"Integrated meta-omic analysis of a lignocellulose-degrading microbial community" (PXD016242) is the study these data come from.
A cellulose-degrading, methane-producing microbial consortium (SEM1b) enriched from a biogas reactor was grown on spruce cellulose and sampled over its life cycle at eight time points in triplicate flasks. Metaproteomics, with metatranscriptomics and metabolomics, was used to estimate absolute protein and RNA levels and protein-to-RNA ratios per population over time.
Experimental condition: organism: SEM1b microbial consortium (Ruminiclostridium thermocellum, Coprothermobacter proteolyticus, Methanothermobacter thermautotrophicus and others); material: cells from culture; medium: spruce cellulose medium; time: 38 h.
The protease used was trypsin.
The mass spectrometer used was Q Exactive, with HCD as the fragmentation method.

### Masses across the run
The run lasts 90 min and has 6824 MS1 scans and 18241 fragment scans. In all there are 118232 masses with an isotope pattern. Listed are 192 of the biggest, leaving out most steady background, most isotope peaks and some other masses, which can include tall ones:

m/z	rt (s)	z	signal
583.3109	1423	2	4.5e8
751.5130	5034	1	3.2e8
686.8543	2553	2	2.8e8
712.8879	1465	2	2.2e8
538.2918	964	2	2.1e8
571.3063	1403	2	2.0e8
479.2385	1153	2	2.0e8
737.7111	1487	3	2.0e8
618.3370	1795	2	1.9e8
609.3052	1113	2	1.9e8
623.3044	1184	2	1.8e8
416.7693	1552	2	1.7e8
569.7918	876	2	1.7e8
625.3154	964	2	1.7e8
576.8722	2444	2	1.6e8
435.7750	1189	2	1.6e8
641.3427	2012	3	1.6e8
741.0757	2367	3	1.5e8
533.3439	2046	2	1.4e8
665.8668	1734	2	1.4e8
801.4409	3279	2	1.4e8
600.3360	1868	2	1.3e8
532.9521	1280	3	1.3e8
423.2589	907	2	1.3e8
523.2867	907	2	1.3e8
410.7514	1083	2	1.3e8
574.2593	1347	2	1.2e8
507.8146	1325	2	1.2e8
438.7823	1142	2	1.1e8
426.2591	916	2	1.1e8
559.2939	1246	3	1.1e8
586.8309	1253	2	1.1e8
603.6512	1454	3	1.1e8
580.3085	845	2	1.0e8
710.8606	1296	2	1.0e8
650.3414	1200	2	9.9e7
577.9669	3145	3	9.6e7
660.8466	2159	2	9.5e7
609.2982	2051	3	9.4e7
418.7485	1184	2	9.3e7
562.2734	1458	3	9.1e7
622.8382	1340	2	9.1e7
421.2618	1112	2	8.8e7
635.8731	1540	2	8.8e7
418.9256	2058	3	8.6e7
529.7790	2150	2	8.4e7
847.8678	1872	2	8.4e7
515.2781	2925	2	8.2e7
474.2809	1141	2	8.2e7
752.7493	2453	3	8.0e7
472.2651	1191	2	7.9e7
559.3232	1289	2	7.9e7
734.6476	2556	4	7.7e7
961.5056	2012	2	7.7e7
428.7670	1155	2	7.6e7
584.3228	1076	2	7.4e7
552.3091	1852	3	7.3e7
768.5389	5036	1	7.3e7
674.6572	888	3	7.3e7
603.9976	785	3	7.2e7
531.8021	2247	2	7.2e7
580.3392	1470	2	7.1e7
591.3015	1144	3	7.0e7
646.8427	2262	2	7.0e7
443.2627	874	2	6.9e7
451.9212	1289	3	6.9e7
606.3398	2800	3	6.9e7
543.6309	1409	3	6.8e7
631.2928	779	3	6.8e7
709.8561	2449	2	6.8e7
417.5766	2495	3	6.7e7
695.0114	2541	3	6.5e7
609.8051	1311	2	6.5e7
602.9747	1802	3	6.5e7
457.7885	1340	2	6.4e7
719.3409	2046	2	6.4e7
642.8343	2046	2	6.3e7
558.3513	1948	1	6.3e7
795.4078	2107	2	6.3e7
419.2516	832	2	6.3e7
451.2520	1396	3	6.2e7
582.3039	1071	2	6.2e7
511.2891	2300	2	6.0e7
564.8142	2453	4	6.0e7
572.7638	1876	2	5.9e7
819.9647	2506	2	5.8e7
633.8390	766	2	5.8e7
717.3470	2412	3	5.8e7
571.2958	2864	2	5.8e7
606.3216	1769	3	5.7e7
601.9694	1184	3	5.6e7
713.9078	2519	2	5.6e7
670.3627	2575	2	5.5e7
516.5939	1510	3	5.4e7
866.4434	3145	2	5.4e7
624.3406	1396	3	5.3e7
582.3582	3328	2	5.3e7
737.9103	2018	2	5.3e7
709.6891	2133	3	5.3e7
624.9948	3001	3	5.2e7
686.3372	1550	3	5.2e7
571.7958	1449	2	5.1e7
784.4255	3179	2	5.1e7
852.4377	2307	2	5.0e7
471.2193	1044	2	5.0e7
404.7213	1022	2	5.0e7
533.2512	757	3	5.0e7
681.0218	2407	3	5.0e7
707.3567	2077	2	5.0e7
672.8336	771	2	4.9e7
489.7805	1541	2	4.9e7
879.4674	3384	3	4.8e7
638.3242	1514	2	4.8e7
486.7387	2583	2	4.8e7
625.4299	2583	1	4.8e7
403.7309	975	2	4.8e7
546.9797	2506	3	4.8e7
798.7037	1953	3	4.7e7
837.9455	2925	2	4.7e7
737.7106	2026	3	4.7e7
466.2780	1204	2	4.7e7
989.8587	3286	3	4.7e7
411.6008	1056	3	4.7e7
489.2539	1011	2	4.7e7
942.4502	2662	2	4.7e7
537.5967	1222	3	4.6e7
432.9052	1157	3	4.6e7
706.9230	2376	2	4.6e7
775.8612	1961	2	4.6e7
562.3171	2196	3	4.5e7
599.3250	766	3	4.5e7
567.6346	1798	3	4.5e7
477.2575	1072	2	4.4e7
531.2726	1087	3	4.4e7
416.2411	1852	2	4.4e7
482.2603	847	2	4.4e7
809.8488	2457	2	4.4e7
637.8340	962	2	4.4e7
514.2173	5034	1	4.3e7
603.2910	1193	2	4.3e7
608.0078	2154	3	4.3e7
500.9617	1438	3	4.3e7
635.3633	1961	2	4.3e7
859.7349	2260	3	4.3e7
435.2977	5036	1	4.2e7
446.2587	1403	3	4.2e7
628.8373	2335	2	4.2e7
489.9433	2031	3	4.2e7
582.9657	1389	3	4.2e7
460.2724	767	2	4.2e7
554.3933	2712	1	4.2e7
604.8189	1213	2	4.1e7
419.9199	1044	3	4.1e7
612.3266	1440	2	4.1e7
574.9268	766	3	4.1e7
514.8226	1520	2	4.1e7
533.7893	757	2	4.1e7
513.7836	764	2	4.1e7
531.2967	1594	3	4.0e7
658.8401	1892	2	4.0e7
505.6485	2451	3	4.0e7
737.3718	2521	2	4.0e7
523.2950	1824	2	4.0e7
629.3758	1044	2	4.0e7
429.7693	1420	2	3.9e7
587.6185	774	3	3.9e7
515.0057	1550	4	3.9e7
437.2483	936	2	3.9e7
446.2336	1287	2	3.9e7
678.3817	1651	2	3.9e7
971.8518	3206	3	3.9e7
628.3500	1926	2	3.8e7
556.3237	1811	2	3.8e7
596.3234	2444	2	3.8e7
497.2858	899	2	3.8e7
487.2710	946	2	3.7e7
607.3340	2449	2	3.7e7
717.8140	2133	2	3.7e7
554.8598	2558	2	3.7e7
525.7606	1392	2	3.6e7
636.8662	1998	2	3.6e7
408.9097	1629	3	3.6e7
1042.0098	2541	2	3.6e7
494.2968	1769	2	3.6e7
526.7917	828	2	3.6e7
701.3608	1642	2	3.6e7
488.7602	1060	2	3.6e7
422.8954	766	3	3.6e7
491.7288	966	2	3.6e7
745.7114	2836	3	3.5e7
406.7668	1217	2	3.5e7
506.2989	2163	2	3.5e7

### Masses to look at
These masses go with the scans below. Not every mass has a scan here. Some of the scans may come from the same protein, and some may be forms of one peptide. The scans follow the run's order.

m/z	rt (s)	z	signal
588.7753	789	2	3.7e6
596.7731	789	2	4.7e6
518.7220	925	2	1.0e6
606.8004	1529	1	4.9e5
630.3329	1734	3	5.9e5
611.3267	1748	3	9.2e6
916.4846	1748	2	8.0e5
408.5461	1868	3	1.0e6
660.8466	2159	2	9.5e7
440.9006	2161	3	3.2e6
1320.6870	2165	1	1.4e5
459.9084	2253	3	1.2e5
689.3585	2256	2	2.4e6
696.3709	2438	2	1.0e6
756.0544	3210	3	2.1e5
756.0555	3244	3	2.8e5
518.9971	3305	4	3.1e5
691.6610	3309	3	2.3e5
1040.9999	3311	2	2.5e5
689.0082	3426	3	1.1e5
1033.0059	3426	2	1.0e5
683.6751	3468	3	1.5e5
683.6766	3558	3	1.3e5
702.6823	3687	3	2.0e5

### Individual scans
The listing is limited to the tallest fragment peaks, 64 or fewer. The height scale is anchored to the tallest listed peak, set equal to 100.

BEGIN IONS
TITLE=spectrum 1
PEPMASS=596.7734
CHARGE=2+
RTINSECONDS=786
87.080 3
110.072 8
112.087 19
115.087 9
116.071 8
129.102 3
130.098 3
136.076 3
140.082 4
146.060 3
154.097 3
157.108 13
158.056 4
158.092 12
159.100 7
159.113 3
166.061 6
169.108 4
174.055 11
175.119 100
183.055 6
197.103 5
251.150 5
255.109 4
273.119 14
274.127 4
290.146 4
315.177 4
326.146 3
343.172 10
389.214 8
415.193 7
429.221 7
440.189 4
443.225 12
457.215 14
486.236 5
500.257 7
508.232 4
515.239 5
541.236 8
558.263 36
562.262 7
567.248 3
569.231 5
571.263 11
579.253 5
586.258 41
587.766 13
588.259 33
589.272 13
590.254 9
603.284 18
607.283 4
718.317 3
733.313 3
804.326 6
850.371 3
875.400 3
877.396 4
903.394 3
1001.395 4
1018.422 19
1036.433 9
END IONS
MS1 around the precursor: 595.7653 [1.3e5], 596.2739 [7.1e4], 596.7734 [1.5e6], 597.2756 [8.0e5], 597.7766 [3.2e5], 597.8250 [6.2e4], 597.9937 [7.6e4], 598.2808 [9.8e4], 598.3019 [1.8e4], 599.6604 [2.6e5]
Annotation: y1 +R = 175.119, y2 +D = 290.146, y3 +V = 389.214, y4 +W[Dioxidation] = 607.283, y6 +NE = 850.371, y8 +GE = 1036.433, b3 +RGE = 343.172, b4 +N = 457.215, b5 +E = 586.258, b6 +W[Dioxidation] = 804.326, b7 +V = 903.394, b8 +D = 1018.422, y1-H2O = 157.108, y1-NH3 = 158.092, y2-NH3 = 273.119, y4-H2O = 589.272, y4-NH3 = 590.254, y5-H2O = 718.317, b2-NH3 = 197.103, b3-NH3 = 326.146, b4-NH3 = 440.189, b5-NH3 = 569.231, b8-NH3 = 1001.395, a3 = 315.177, a4 = 429.221, a5 = 558.263, a7 = 875.400, prec-H2O²⁺ = 587.766, prec-NH3²⁺ = 588.259, Imm-R-NH3 = 112.087
Proposed peptide: RGENEW[Dioxidation]VDR, 0.90
Source protein: Elongation factor Tu (tuf, B5Y989, Coprothermobacter proteolyticus)

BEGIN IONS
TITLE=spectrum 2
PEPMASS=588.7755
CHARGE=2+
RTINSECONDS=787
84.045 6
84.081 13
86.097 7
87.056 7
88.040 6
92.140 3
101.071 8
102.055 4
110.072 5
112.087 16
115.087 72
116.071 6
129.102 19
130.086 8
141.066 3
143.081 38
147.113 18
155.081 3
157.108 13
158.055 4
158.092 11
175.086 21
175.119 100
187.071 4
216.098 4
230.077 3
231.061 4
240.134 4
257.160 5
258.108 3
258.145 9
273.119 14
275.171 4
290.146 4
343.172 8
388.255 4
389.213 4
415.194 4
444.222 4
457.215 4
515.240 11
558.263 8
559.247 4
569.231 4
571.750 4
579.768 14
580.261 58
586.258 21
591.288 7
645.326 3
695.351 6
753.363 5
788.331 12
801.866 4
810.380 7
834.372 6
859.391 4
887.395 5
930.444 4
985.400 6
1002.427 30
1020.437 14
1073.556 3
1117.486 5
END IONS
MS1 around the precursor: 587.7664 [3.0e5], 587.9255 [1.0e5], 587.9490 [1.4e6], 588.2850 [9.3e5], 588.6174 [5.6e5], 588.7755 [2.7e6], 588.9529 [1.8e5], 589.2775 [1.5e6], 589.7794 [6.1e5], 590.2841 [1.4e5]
Against scan 1, this peptide measures about 16.00 Da lighter. The peaks in common include scan 1's b3, b4, b5, y1, y2 and y3. Shifted by that mass: scan 1's b6 to 788.331, b7 to 887.395, b8 to 1002.427, y4 to 591.288, y6 to 834.372.
Annotation: y1 +R = 175.119, y2 +D = 290.146, y3 +V = 389.213, y4 +W[Oxidation] = 591.288, y6 +NE = 834.372, y8 +GE = 1020.437, b3 +RGE = 343.172, b4 +N = 457.215, b5 +E = 586.258, b6 +W[Oxidation] = 788.331, b7 +V = 887.395, b8 +D = 1002.427, y1-H2O = 157.108, y1-NH3 = 158.092, y2-NH3 = 273.119, b5-NH3 = 569.231, b8-NH3 = 985.400, a5 = 558.263, prec-H2O²⁺ = 579.768, prec-NH3²⁺ = 580.261, int. GE = 187.071, Imm-E-H2O = 84.045, Imm-N = 87.056, Imm-D = 88.040, Imm-E = 102.055, Imm-R-NH3 = 112.087
Proposed peptide: RGENEW[Oxidation]VDR, 0.90
Source protein: Elongation factor Tu (tuf, B5Y989, Coprothermobacter proteolyticus)

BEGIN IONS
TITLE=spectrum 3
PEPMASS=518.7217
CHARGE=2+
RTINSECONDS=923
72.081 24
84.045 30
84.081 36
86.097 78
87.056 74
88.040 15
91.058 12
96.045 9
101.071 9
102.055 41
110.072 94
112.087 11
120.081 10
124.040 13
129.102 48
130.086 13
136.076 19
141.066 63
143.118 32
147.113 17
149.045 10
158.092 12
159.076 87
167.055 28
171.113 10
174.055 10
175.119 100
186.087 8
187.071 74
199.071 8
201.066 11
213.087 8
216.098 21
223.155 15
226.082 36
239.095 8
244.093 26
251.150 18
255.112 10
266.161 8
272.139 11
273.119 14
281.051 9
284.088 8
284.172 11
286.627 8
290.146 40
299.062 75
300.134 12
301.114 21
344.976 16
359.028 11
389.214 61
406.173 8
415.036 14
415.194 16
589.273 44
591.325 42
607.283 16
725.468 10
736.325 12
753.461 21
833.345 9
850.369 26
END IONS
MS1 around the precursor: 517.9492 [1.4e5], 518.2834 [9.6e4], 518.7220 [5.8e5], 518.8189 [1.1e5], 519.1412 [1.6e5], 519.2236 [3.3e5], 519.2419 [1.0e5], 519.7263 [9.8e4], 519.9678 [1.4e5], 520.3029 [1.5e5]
Against scan 1, this peptide measures about 156.10 Da lighter. Recurring here: that scan's y1, y2, y3, y4 and y6. Shifted by that mass: scan 1's b3 to 187.071 (b2 here), b4 to 301.114 (b3 here).
Annotation: y1 +R = 175.119, y2 +D = 290.146, y3 +V = 389.214, y4 +W[Dioxidation] = 607.283, y5 +E = 736.325, y6 +N = 850.369, b2 +GE = 187.071, b3 +N = 301.114, y1-NH3 = 158.092, y4-H2O = 589.273, y6-NH3 = 833.345, b3-NH3 = 284.088, a2 = 159.076, a3 = 273.119, Imm-V = 72.081, Imm-E-H2O = 84.045, Imm-N = 87.056, Imm-D = 88.040, Imm-E = 102.055, Imm-R-NH3 = 112.087
Proposed peptide: GENEW[Dioxidation]VDR, 0.90
Source protein: Elongation factor Tu (tuf, B5Y989, Coprothermobacter proteolyticus)

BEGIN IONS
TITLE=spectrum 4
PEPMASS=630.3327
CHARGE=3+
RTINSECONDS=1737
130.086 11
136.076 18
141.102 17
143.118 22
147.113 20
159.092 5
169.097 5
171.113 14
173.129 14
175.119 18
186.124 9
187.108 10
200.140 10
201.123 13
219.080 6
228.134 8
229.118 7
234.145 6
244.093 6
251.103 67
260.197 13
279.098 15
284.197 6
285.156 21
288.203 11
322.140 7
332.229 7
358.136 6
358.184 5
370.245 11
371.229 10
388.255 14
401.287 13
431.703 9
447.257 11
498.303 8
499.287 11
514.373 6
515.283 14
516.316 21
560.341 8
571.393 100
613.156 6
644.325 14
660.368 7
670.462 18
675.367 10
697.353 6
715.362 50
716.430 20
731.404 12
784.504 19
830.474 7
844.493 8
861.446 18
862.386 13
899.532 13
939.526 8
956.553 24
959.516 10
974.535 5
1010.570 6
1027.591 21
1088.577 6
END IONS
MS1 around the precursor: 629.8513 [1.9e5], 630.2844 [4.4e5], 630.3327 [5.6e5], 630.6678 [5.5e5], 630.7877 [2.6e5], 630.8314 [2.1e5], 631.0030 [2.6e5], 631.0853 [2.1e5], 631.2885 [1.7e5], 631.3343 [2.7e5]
Annotation: y1 +R = 175.119, y2 +L = 288.203, y3 +L = 401.287, y4 +L = 514.373, y5 +G = 571.393, y6 +V = 670.462, y7 +N = 784.504, y8 +D = 899.532, y9 +G = 956.553, y10 +A = 1027.591, b1 +[Carbamidomethyl]-K = 186.124, b4 +TLD = 515.283, b5 +E = 644.325, b6 +A = 715.362, b6²⁺ = 358.184, b7²⁺ +M[Oxidation] = 431.703, y9-NH3 = 939.526, y10-NH3 = 1010.570, b6-H2O = 697.353, int. GL-CO = 143.118, int. GL = 171.113, int. LD-CO = 201.123, int. AM[Oxidation] = 219.080, int. LD = 229.118, int. AGD = 244.093, int. GLL = 284.197, int. AGDN = 358.136
Proposed peptide: [Carbamidomethyl]-KTLDEAM[Oxidation]AGDNVGLLLR, 0.85
Source protein: Elongation factor Tu (tuf, B5Y989, Coprothermobacter proteolyticus)

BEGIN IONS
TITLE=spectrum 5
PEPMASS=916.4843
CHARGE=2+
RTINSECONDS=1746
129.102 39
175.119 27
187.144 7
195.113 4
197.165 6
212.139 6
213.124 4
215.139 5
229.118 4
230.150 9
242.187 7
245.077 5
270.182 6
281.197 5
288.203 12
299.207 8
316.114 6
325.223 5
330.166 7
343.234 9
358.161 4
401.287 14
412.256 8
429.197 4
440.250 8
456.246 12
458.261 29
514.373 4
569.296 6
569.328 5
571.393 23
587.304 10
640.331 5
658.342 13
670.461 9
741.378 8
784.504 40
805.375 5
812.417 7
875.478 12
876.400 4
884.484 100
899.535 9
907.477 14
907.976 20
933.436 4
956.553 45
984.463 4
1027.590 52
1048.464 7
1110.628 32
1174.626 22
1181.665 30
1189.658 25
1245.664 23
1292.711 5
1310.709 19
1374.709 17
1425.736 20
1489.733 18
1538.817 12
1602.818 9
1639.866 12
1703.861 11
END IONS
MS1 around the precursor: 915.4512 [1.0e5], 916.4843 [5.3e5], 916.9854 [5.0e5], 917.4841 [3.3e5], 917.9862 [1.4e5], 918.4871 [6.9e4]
Against scan 4, the neutral mass is about 57.02 Da lighter. Recurring here: scan 4's y3, y4, y5, y6, y7, y8, y9 and y10. Moved by the same mass: that scan's b4 to 458.261, b5 to 587.304, b6 to 658.342.
Annotation: y1 +R = 175.119, y2 +L = 288.203, y3 +L = 401.287, y4 +L = 514.373, y5 +G = 571.393, y6 +V = 670.461, y7 +N = 784.504, y8 +D = 899.535, y9 +G = 956.553, y10 +A = 1027.590, y11 +M[Oxidation] = 1174.626, y12 +A = 1245.664, y13 +E = 1374.709, y14 +D = 1489.733, y15 +L = 1602.818, y16 +T = 1703.861, b2 +KT = 230.150, b3 +L = 343.234, b4 +D = 458.261, b5 +E = 587.304, b6 +A = 658.342, b7 +M[Oxidation] = 805.375, b9 +AG = 933.436, b10 +D = 1048.464, y11-CH4SO = 1110.628, y12-CH4SO = 1181.665, y13-CH4SO = 1310.709, y14-CH4SO = 1425.736, y15-CH4SO = 1538.817, y16-CH4SO = 1639.866, b2-H2O = 212.139, b2-NH3 = 213.124, b3-H2O = 325.223, b4-H2O = 440.250, b5-H2O = 569.296, b6-H2O = 640.331, b7-CH4SO = 741.378, b8-CH4SO = 812.417, b10-CH4SO = 984.463, prec-CH4SO²⁺ = 884.484, prec-H2O²⁺ = 907.477, prec-NH3²⁺ = 907.976, int. TL-CO = 187.144, int. TL = 215.139, int. LD = 229.118, int. DE = 245.077, int. VGL = 270.182, int. DEA = 316.114, int. TLD = 330.166, int. LDE = 358.161, int. LDEA = 429.197
Proposed peptide: KTLDEAM[Oxidation]AGDNVGLLLR, 0.99
Source protein: Elongation factor Tu (tuf, B5Y989, Coprothermobacter proteolyticus)

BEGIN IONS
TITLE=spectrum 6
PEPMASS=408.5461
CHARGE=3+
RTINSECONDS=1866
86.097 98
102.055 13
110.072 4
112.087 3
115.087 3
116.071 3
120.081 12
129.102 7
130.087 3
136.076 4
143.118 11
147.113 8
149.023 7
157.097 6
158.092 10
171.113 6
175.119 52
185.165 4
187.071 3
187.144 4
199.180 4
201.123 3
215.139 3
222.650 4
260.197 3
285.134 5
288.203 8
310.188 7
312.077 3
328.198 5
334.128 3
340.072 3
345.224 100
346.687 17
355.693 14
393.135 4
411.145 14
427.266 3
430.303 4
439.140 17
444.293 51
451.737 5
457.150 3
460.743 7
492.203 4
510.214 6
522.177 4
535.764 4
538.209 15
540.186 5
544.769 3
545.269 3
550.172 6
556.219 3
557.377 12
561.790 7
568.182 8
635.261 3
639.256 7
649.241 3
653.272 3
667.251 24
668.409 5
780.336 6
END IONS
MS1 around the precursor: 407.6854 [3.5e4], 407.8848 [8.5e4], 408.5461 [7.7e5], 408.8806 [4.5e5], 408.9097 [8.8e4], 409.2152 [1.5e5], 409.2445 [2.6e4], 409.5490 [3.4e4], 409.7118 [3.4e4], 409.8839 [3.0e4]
Annotation: y1 +R = 175.119, y2 +L = 288.203, y3 +G = 345.224, y4 +V = 444.293, y4²⁺ = 222.650, y5 +I = 557.377, b2 +VG = 157.097, b4 +E[Cation:Al]E = 439.140, b5 +V = 538.209, b6 +E = 667.251, b7 +I = 780.336, y1-NH3 = 158.092, y3-NH3 = 328.198, y4-NH3 = 427.266, y6-H2O = 668.409, b6-H2O = 649.241, a2 = 129.102, a4 = 411.145, a5 = 510.214, a6 = 639.256, int. GL-CO = 143.118, int. GL = 171.113, int. GE[Cation:Al]E = 340.072, Imm-L/I = 86.097, Imm-E = 102.055, Imm-R-NH3 = 112.087
Proposed peptide: VGEEVEIVGLR plus an aluminium ion in place of three protons (+23.958 Da), site not determined, 0.90
Source protein: Elongation factor Tu (tuf, B5Y989, Coprothermobacter proteolyticus)

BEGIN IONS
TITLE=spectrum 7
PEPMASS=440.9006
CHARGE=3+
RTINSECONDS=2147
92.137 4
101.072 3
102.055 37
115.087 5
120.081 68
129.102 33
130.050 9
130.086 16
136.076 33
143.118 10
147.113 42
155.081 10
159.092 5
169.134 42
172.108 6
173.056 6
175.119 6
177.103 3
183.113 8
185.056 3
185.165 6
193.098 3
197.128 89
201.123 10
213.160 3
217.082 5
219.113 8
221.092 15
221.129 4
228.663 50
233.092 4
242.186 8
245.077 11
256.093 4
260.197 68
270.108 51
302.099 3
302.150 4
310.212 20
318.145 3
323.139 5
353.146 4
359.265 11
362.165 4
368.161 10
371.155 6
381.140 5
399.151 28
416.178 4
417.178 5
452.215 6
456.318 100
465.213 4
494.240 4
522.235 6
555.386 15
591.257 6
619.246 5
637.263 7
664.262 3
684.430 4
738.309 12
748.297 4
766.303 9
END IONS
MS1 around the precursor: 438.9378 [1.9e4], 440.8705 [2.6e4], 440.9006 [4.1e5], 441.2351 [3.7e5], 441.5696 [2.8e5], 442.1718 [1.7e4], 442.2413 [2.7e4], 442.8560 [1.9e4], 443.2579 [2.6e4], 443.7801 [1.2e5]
Annotation: y1 +K = 147.113, y2 +I = 260.197, y3 +V = 359.265, y4 +P = 456.318, y4²⁺ = 228.663, y5 +V = 555.386, y6 +E = 684.430, b2 +YG = 221.092, b3 +F = 368.161, b4 +P = 465.213, b5 +G = 522.235, b6 +D = 637.263, b7 +E = 766.303, y1-H2O = 129.102, y1-NH3 = 130.086, y2-H2O = 242.186, b6-H2O = 619.246, b7-H2O = 748.297, a2 = 193.098, a5 = 494.240, a7 = 738.309, int. PG = 155.081, int. VP-CO = 169.134, int. GD = 173.056, int. VI-CO = 185.165, int. VP = 197.128, int. VI = 213.160, int. DE-CO = 217.082, int. DE = 245.077, int. PGD = 270.108, int. GDE = 302.099, int. GFP = 302.150, int. PVI = 310.212, int. PGDE = 399.151, int. FPGD = 417.178, Imm-E = 102.055, Imm-F = 120.081, Imm-Y = 136.076
Proposed peptide: YGFPGDEVPVIK, 0.99
Source protein: Elongation factor Tu (tuf, B5Y989, Coprothermobacter proteolyticus)

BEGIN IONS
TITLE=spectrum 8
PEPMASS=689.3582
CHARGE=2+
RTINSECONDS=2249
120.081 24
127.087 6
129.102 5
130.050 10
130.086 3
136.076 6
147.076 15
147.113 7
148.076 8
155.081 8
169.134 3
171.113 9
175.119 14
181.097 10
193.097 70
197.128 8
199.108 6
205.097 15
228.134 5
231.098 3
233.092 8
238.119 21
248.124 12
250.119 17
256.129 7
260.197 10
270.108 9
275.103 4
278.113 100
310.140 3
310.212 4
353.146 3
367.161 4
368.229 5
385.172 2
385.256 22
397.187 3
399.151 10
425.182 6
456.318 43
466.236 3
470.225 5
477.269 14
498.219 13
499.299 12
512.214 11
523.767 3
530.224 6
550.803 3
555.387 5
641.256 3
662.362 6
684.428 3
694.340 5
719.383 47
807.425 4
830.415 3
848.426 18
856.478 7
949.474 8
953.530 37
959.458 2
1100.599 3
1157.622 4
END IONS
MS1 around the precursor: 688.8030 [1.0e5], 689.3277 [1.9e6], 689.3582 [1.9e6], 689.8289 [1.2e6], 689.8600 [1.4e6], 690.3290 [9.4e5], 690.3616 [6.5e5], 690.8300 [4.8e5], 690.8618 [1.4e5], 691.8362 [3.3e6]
Compared with scan 7, this peptide measures about 57.02 Da heavier. The peaks in common include that scan's y1, y2, y4, y5 and y6. Shifted by that mass: that scan's b2 to 278.113, b3 to 425.182.
Annotation: y1 +K = 147.113, y2 +I = 260.197, y4 +PV = 456.318, y5 +V = 555.387, y6 +E = 684.428, y8 +GD = 856.478, y9 +P = 953.530, y9²⁺ = 477.269, y10 +F = 1100.599, y10²⁺ = 550.803, y11 +G = 1157.622, b2 +[Carbamidomethyl]-YG = 278.113, b3 +F = 425.182, y1-H2O = 129.102, y1-NH3 = 130.086, a1 = 193.097, a2 = 250.119, a3 = 397.187, int. PG-CO = 127.087, int. PG = 155.081, int. VP-CO = 169.134, int. VP = 197.128, int. GF = 205.097, int. PGD = 270.108, int. PVI = 310.212, int. PGDE = 399.151, int. PGDEV = 498.219, Imm-F = 120.081, Imm-Y = 136.076
Proposed peptide: [Carbamidomethyl]-YGFPGDEVPVIK, 0.85
Source protein: Elongation factor Tu (tuf, B5Y989, Coprothermobacter proteolyticus)

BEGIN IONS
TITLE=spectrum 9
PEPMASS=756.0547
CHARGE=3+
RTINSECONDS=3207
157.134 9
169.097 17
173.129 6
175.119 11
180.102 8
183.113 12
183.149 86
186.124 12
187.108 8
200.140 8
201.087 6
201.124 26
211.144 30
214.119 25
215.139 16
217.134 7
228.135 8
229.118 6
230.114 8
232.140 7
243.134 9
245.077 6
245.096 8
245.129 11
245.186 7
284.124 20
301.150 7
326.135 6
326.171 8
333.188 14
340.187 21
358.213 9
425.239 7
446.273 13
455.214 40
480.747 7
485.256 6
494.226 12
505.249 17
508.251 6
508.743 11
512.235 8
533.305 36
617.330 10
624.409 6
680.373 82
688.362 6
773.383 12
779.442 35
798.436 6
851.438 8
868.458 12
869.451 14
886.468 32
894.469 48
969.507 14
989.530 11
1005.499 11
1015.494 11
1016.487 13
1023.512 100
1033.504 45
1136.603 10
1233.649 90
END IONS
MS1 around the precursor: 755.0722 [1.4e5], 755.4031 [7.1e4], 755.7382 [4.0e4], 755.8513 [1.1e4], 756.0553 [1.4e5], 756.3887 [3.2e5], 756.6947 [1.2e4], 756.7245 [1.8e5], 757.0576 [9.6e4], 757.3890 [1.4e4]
Annotation: y1 +R = 175.119, y2 +G = 232.140, y3 +T = 333.188, y4 +I = 446.273, y5 +S = 533.305, y6 +F = 680.373, y7 +V = 779.442, y8 +D = 894.469, y9 +E = 1023.512, y10 +I = 1136.603, y11 +P = 1233.649, y11²⁺ = 617.330, y15²⁺ = 869.451, b2 +EV = 229.118, b6 = 773.383, b7 +L = 886.468, b8 +M[Oxidation] = 1033.504, y9-H2O = 1005.499, b3-H2O = 326.135, b4-NH3 = 512.235, b7-H2O = 868.458, b8-CH4SO = 969.507, b8-H2O = 1015.494, b8-H2O²⁺ = 508.251, b8-NH3²⁺ = 508.743, a2 = 201.124, int. PI-CO = 183.149, int. PI = 211.144, int. IT = 215.139, int. PF-CO = 217.134, int. IE = 243.134, int. ED = 245.077, int. M[Oxidation]P = 245.096, int. PF = 245.129, int. DK[Carbamidomethyl] = 301.150, int. PIE = 340.187, int. PFL = 358.213, int. PIED = 455.214, int. PFLM[Oxidation] = 505.249
Proposed peptide: EVDK[Carbamidomethyl]PFLM[Oxidation]PIEDVFSITGR, 0.70
Source protein: Elongation factor Tu (tuf, B5Y989, Coprothermobacter proteolyticus), if the peptide is right

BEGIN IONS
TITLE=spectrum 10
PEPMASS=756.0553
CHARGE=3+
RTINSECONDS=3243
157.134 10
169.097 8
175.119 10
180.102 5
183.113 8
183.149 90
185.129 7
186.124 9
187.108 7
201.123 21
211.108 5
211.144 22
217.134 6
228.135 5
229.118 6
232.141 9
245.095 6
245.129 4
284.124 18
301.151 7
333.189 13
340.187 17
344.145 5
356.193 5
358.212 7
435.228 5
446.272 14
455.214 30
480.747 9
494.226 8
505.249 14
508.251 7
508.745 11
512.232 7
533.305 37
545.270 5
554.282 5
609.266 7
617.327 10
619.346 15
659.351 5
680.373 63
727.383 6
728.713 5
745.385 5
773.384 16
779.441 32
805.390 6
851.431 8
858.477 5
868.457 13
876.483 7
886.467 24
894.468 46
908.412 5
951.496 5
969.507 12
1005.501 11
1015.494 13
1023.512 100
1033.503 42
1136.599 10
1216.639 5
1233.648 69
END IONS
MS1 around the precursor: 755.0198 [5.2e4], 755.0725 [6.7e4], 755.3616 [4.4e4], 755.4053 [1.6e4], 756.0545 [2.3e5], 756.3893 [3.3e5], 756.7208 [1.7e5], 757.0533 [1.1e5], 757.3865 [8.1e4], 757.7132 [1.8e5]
Annotation: y1 +R = 175.119, y2 +G = 232.141, y3 +T = 333.189, y4 +I = 446.272, y5 +S = 533.305, y6 +F = 680.373, y7 +V = 779.441, y8 +D = 894.468, y9 +E = 1023.512, y10 +I = 1136.599, y11 +P = 1233.648, y11²⁺ = 617.327, b2 +EV = 229.118, b3 +D = 344.145, b6 +K[Carbamidomethyl]PF = 773.384, b7 +L = 886.467, b8 +M[Oxidation] = 1033.503, y9-H2O = 1005.501, b2-H2O = 211.108, b4-NH3 = 512.232, b7-H2O = 868.457, b7-NH3²⁺ = 435.228, b8-CH4SO = 969.507, b8-H2O = 1015.494, b8-H2O²⁺ = 508.251, b8-NH3²⁺ = 508.745, a2 = 201.123, a6 = 745.385, a7 = 858.477, int. PI-CO = 183.149, int. PI = 211.144, int. PF-CO = 217.134, int. M[Oxidation]P = 245.095, int. PF = 245.129, int. DK[Carbamidomethyl] = 301.151, int. PIE = 340.187, int. PFL = 358.212, int. PIED = 455.214, int. PFLM[Oxidation] = 505.249, int. DK[Carbamidomethyl]PF = 545.270, int. PIEDV = 554.282
Proposed peptide: EVDK[Carbamidomethyl]PFLM[Oxidation]PIEDVFSITGR, 0.70
Source protein: Elongation factor Tu (tuf, B5Y989, Coprothermobacter proteolyticus), if the peptide is right

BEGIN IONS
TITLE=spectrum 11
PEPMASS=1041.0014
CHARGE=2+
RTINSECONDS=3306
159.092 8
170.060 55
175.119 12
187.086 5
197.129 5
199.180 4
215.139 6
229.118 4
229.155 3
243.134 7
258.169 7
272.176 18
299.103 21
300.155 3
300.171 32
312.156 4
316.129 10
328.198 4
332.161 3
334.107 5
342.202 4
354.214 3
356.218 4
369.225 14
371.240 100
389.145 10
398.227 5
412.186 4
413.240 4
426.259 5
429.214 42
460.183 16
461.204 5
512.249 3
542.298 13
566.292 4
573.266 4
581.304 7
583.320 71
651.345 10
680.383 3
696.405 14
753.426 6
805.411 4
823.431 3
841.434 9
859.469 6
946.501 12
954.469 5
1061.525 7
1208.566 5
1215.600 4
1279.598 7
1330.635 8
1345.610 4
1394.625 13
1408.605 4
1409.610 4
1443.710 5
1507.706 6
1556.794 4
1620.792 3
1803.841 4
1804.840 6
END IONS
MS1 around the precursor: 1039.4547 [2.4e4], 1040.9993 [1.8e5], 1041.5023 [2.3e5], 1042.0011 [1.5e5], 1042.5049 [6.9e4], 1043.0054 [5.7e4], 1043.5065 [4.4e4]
Annotation: -
Proposed peptide: no reliable match

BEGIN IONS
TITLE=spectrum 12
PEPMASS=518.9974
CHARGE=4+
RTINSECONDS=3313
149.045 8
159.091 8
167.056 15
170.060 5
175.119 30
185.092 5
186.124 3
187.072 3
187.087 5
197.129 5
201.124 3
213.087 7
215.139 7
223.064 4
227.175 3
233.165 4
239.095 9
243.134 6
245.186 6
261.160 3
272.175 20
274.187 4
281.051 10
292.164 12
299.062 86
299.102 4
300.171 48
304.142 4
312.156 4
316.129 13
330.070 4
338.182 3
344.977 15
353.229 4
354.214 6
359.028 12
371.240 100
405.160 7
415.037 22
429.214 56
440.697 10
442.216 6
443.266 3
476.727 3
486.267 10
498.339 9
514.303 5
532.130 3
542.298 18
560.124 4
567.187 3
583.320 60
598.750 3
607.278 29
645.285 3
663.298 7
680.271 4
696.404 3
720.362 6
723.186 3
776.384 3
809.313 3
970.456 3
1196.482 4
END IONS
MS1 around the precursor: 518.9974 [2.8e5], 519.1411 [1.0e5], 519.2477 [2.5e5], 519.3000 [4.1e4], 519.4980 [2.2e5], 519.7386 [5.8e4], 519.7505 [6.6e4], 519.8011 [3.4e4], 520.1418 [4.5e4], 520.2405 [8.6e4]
Annotation: y1 +R = 175.119, y2 +V = 274.187, y3 +P = 371.240, y3²⁺ = 186.124, y5 +PD[Cation:Al] = 607.278, y5²⁺ = 304.142, y6 +I = 720.362, y7²⁺ +Y = 442.216, y8 +S = 970.456, b2 +IW = 300.171, b3 +E = 429.214, b4 +L = 542.298, y3-H2O = 353.229, y3-NH3 = 354.214, y8-H2O²⁺ = 476.727, a2 = 272.175, a4 = 514.303, int. DA = 187.072, int. PV = 197.129, int. EL-CO = 215.139, int. LI = 227.175, int. EL = 243.134, int. WE = 316.129, Imm-W = 159.091
Proposed peptide: IWELIDAM[Oxidation]DSYIPDPVR and an aluminium ion in place of three protons (+23.958 Da), position not fixed by the fragments, 0.90
Source protein: Elongation factor Tu (tuf, B5Y989, Coprothermobacter proteolyticus)

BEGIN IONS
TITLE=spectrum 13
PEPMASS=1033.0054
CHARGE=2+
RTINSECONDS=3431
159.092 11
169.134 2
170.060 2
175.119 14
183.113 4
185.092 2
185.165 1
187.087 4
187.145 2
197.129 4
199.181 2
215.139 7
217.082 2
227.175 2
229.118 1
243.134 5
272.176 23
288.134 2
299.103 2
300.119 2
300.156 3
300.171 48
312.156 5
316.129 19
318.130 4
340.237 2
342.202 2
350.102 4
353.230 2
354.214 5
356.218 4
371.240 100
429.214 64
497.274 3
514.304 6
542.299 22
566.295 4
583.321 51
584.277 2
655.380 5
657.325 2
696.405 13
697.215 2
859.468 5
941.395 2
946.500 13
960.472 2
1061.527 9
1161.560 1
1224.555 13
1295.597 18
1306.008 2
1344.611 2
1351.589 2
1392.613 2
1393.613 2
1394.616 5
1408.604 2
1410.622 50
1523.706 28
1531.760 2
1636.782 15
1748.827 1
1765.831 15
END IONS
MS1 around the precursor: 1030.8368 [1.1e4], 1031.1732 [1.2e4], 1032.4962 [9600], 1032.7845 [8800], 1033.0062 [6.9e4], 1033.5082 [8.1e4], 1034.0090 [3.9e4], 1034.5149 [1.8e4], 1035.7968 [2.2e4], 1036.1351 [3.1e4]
Compared with scan 12, this peptide measures about 7.96 Da lighter. Shared peaks include scan 12's b2, b3, b4, y1 and y3.
Annotation: y1 +R = 175.119, y3 +PV = 371.240, y5 +PD = 583.321, y6 +I = 696.405, y7 +Y = 859.468, y8 +S = 946.500, y9 +D = 1061.527, y10 +M[Dioxidation] = 1224.555, y11 +A = 1295.597, y12 +D = 1410.622, y13 +I = 1523.706, y14 +L = 1636.782, y15 +E = 1765.831, b2 +IW = 300.171, b3 +E = 429.214, b4 +L = 542.299, b5 +I = 655.380, y3-H2O = 353.230, y3-NH3 = 354.214, y5-NH3 = 566.295, y12-H2O = 1392.613, b11-H2O = 1351.589, a2 = 272.176, a4 = 514.304, int. PV-CO = 169.134, int. PV = 197.129, int. LI-CO = 199.181, int. EL-CO = 215.139, int. LI = 227.175, int. ID = 229.118, int. EL = 243.134, int. WE-CO = 288.134, int. IDA = 300.156, int. DPV = 312.156, int. WE = 316.129, int. LID = 342.202, int. DAM[Dioxidation] = 350.102, int. ELI = 356.218, Imm-W = 159.092, y12-H2O+i = 1393.613
Proposed peptide: IWELIDAM[Dioxidation]DSYIPDPVR, 0.90
Source protein: Elongation factor Tu (tuf, B5Y989, Coprothermobacter proteolyticus)

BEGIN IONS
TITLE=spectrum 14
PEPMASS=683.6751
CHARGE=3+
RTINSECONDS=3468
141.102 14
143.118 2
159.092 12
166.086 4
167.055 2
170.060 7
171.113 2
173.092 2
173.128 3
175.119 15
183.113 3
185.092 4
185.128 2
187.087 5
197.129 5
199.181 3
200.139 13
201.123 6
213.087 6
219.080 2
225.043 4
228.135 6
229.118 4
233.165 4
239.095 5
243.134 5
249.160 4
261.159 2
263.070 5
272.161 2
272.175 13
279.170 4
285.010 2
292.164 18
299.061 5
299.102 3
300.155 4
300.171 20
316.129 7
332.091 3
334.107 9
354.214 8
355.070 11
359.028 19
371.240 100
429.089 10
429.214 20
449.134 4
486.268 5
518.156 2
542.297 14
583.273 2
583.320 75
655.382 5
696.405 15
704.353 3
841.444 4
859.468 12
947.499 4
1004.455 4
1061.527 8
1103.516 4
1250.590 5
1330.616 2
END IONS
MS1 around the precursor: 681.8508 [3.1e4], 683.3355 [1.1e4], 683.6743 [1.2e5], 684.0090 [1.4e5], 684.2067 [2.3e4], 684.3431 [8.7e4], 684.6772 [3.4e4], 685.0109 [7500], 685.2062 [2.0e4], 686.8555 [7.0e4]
Relative to scan 12, this peptide measures about 23.96 Da lighter. The peaks in common include that scan's b2, b3, b4, y1 and y3. Moved by the same mass, divided by the ion's charge: scan 12's y5 to 583.320, y5²⁺ to 292.164, y6 to 696.405.
Annotation: y1 +R = 175.119, y3 +PV = 371.240, y4 +D = 486.268, y5 +P = 583.320, y5²⁺ = 292.164, y6 +I = 696.405, y7 +Y = 859.468, y9 +DS = 1061.527, b2 +IW = 300.171, b3 +E = 429.214, b4 +L = 542.297, b5 +I = 655.382, b7 +DA = 841.444, b9 +M[Oxidation]D = 1103.516, y3-NH3 = 354.214, a2 = 272.175, int. PD-CO = 185.092, int. PV = 197.129, int. ID-CO = 201.123, int. PD = 213.087, int. AM[Oxidation] = 219.080, int. ID = 229.118, int. EL = 243.134, int. M[Oxidation]D = 263.070, int. IDA = 300.155, int. WE = 316.129, int. DAM[Oxidation] = 334.107, int. DAM[Oxidation]D = 449.134, Imm-W = 159.092
Proposed peptide: IWELIDAM[Oxidation]DSYIPDPVR, 0.99
Source protein: Elongation factor Tu (tuf, B5Y989, Coprothermobacter proteolyticus)

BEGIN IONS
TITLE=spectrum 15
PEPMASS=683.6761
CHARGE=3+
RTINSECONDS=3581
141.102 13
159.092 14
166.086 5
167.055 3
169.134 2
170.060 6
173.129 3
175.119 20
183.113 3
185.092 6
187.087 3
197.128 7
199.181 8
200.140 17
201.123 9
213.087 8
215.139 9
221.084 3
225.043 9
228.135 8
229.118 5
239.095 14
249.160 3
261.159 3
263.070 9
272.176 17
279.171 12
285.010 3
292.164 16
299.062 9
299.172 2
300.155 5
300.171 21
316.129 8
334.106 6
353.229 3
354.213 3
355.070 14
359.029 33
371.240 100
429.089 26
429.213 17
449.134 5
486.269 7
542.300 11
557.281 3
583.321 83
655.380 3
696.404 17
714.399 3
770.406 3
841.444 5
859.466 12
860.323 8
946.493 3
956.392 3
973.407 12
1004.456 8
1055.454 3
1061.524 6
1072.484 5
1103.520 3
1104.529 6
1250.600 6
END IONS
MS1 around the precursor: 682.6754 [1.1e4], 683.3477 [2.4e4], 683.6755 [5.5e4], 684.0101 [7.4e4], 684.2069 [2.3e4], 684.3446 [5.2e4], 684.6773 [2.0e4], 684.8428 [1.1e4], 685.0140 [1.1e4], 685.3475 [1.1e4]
Same precursor as scan 14, but 2 min later. Shared peaks include scan 14's y1, y3, y4, y5, y5²⁺, y6, y7 and y9.
Annotation: y1 +R = 175.119, y3 +PV = 371.240, y4 +D = 486.269, y5 +P = 583.321, y5²⁺ = 292.164, y6 +I = 696.404, y7 +Y = 859.466, y8 +S = 946.493, y9 +D = 1061.524, b2 +IW = 300.171, b3 +E = 429.213, b4 +L = 542.300, b5 +I = 655.380, b6 +D = 770.406, b7 +A = 841.444, y3-H2O = 353.229, y3-NH3 = 354.213, a2 = 272.176, int. PV-CO = 169.134, int. PD-CO = 185.092, int. PV = 197.128, int. ID-CO = 201.123, int. PD = 213.087, int. ID = 229.118, int. M[Oxidation]D = 263.070, int. IDA = 300.155, int. WE = 316.129, int. DAM[Oxidation] = 334.106, int. DAM[Oxidation]D = 449.134, Imm-W = 159.092
Proposed peptide: IWELIDAM[Oxidation]DSYIPDPVR, 0.99
Source protein: Elongation factor Tu (tuf, B5Y989, Coprothermobacter proteolyticus)

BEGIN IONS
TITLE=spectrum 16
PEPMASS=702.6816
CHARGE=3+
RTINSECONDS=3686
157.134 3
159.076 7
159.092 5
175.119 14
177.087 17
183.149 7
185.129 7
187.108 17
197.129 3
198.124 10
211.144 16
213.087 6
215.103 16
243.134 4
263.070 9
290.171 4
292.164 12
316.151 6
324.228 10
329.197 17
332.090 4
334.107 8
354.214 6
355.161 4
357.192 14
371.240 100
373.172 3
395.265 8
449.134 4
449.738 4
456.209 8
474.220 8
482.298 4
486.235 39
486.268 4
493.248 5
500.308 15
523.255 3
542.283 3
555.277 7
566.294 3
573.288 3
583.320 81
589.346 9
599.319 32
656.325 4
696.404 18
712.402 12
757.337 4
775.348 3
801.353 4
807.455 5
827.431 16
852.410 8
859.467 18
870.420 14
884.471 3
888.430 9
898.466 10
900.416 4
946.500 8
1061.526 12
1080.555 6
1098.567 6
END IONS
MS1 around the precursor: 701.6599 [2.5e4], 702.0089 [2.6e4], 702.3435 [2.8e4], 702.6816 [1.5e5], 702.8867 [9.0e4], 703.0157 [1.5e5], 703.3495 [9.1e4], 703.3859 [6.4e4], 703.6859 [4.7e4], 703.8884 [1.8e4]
Against scan 15, this peptide measures about 57.02 Da heavier. Shared peaks include scan 15's y3, y4, y5, y5²⁺, y6, y7, y8 and y9. Shifted by that mass: that scan's b2 to 357.192, b3 to 486.235, b4 to 599.319, b5 to 712.402, b6 to 827.431.
Annotation: y1 +R = 175.119, y3 +PV = 371.240, y4 +D = 486.268, y5 +P = 583.320, y5²⁺ = 292.164, y6 +I = 696.404, y7 +Y = 859.467, y8 +S = 946.500, y9 +D = 1061.526, b2 +[Carbamidomethyl]-IW = 357.192, b3 +E = 486.235, b4 +L = 599.319, b5 +I = 712.402, b6 +D = 827.431, b7 +A = 898.466, y3-NH3 = 354.214, y5-NH3 = 566.294, a2 = 329.197, int. IP-CO = 183.149, int. PV = 197.129, int. IP = 211.144, int. PD = 213.087, int. EL = 243.134, int. M[Oxidation]D = 263.070, int. DAM[Oxidation] = 334.107, int. DAM[Oxidation]D = 449.134, Imm-W = 159.092
Proposed peptide: [Carbamidomethyl]-IWELIDAM[Oxidation]DSYIPDPVR, 0.75
Source protein: Elongation factor Tu (tuf, B5Y989, Coprothermobacter proteolyticus), if the peptide is right

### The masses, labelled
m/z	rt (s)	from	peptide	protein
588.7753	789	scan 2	RGENEW[Oxidation]VDR	tuf
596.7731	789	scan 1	RGENEW[Dioxidation]VDR	tuf
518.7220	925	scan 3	GENEW[Dioxidation]VDR	tuf
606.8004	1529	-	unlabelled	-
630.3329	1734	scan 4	[Carbamidomethyl]-KTLDEAM[Oxidation]AGDNVGLLLR	tuf
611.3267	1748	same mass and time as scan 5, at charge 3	KTLDEAM[Oxidation]AGDNVGLLLR	tuf
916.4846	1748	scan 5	KTLDEAM[Oxidation]AGDNVGLLLR	tuf
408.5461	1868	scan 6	VGEEVEIVGLR and an aluminium ion in place of three protons (+23.958 Da), position not fixed by the fragments	tuf
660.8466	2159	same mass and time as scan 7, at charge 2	YGFPGDEVPVIK	tuf
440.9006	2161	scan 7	YGFPGDEVPVIK	tuf
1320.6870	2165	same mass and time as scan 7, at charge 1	YGFPGDEVPVIK	tuf
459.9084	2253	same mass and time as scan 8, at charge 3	[Carbamidomethyl]-YGFPGDEVPVIK	tuf
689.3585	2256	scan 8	[Carbamidomethyl]-YGFPGDEVPVIK	tuf
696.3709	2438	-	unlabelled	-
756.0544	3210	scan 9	EVDK[Carbamidomethyl]PFLM[Oxidation]PIEDVFSITGR (uncertain)	tuf, if the peptide is right
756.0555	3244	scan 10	EVDK[Carbamidomethyl]PFLM[Oxidation]PIEDVFSITGR (uncertain)	tuf, if the peptide is right
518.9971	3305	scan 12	IWELIDAM[Oxidation]DSYIPDPVR + an aluminium ion in place of three protons (+23.958 Da) (site open)	tuf
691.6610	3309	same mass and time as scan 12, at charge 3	IWELIDAM[Oxidation]DSYIPDPVR and an aluminium ion in place of three protons (+23.958 Da), position not fixed by the fragments	tuf
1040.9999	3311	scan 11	unlabelled	-
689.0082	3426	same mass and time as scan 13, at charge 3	IWELIDAM[Dioxidation]DSYIPDPVR	tuf
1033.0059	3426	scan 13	IWELIDAM[Dioxidation]DSYIPDPVR	tuf
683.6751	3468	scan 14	IWELIDAM[Oxidation]DSYIPDPVR	tuf
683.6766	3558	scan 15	IWELIDAM[Oxidation]DSYIPDPVR	tuf
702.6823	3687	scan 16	[Carbamidomethyl]-IWELIDAM[Oxidation]DSYIPDPVR (uncertain)	tuf, if the peptide is right

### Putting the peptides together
- Scans 1, 2, 3, 4, 5, 6, 7, 8, 12, 13, 14 and 15: 6 peptides of Elongation factor Tu (tuf, B5Y989, Coprothermobacter proteolyticus). These scans cover residues 161-172, 190-215, 249-259 and 275-291 of its 405 residues. Scans 9, 10 and 16 may belong here too.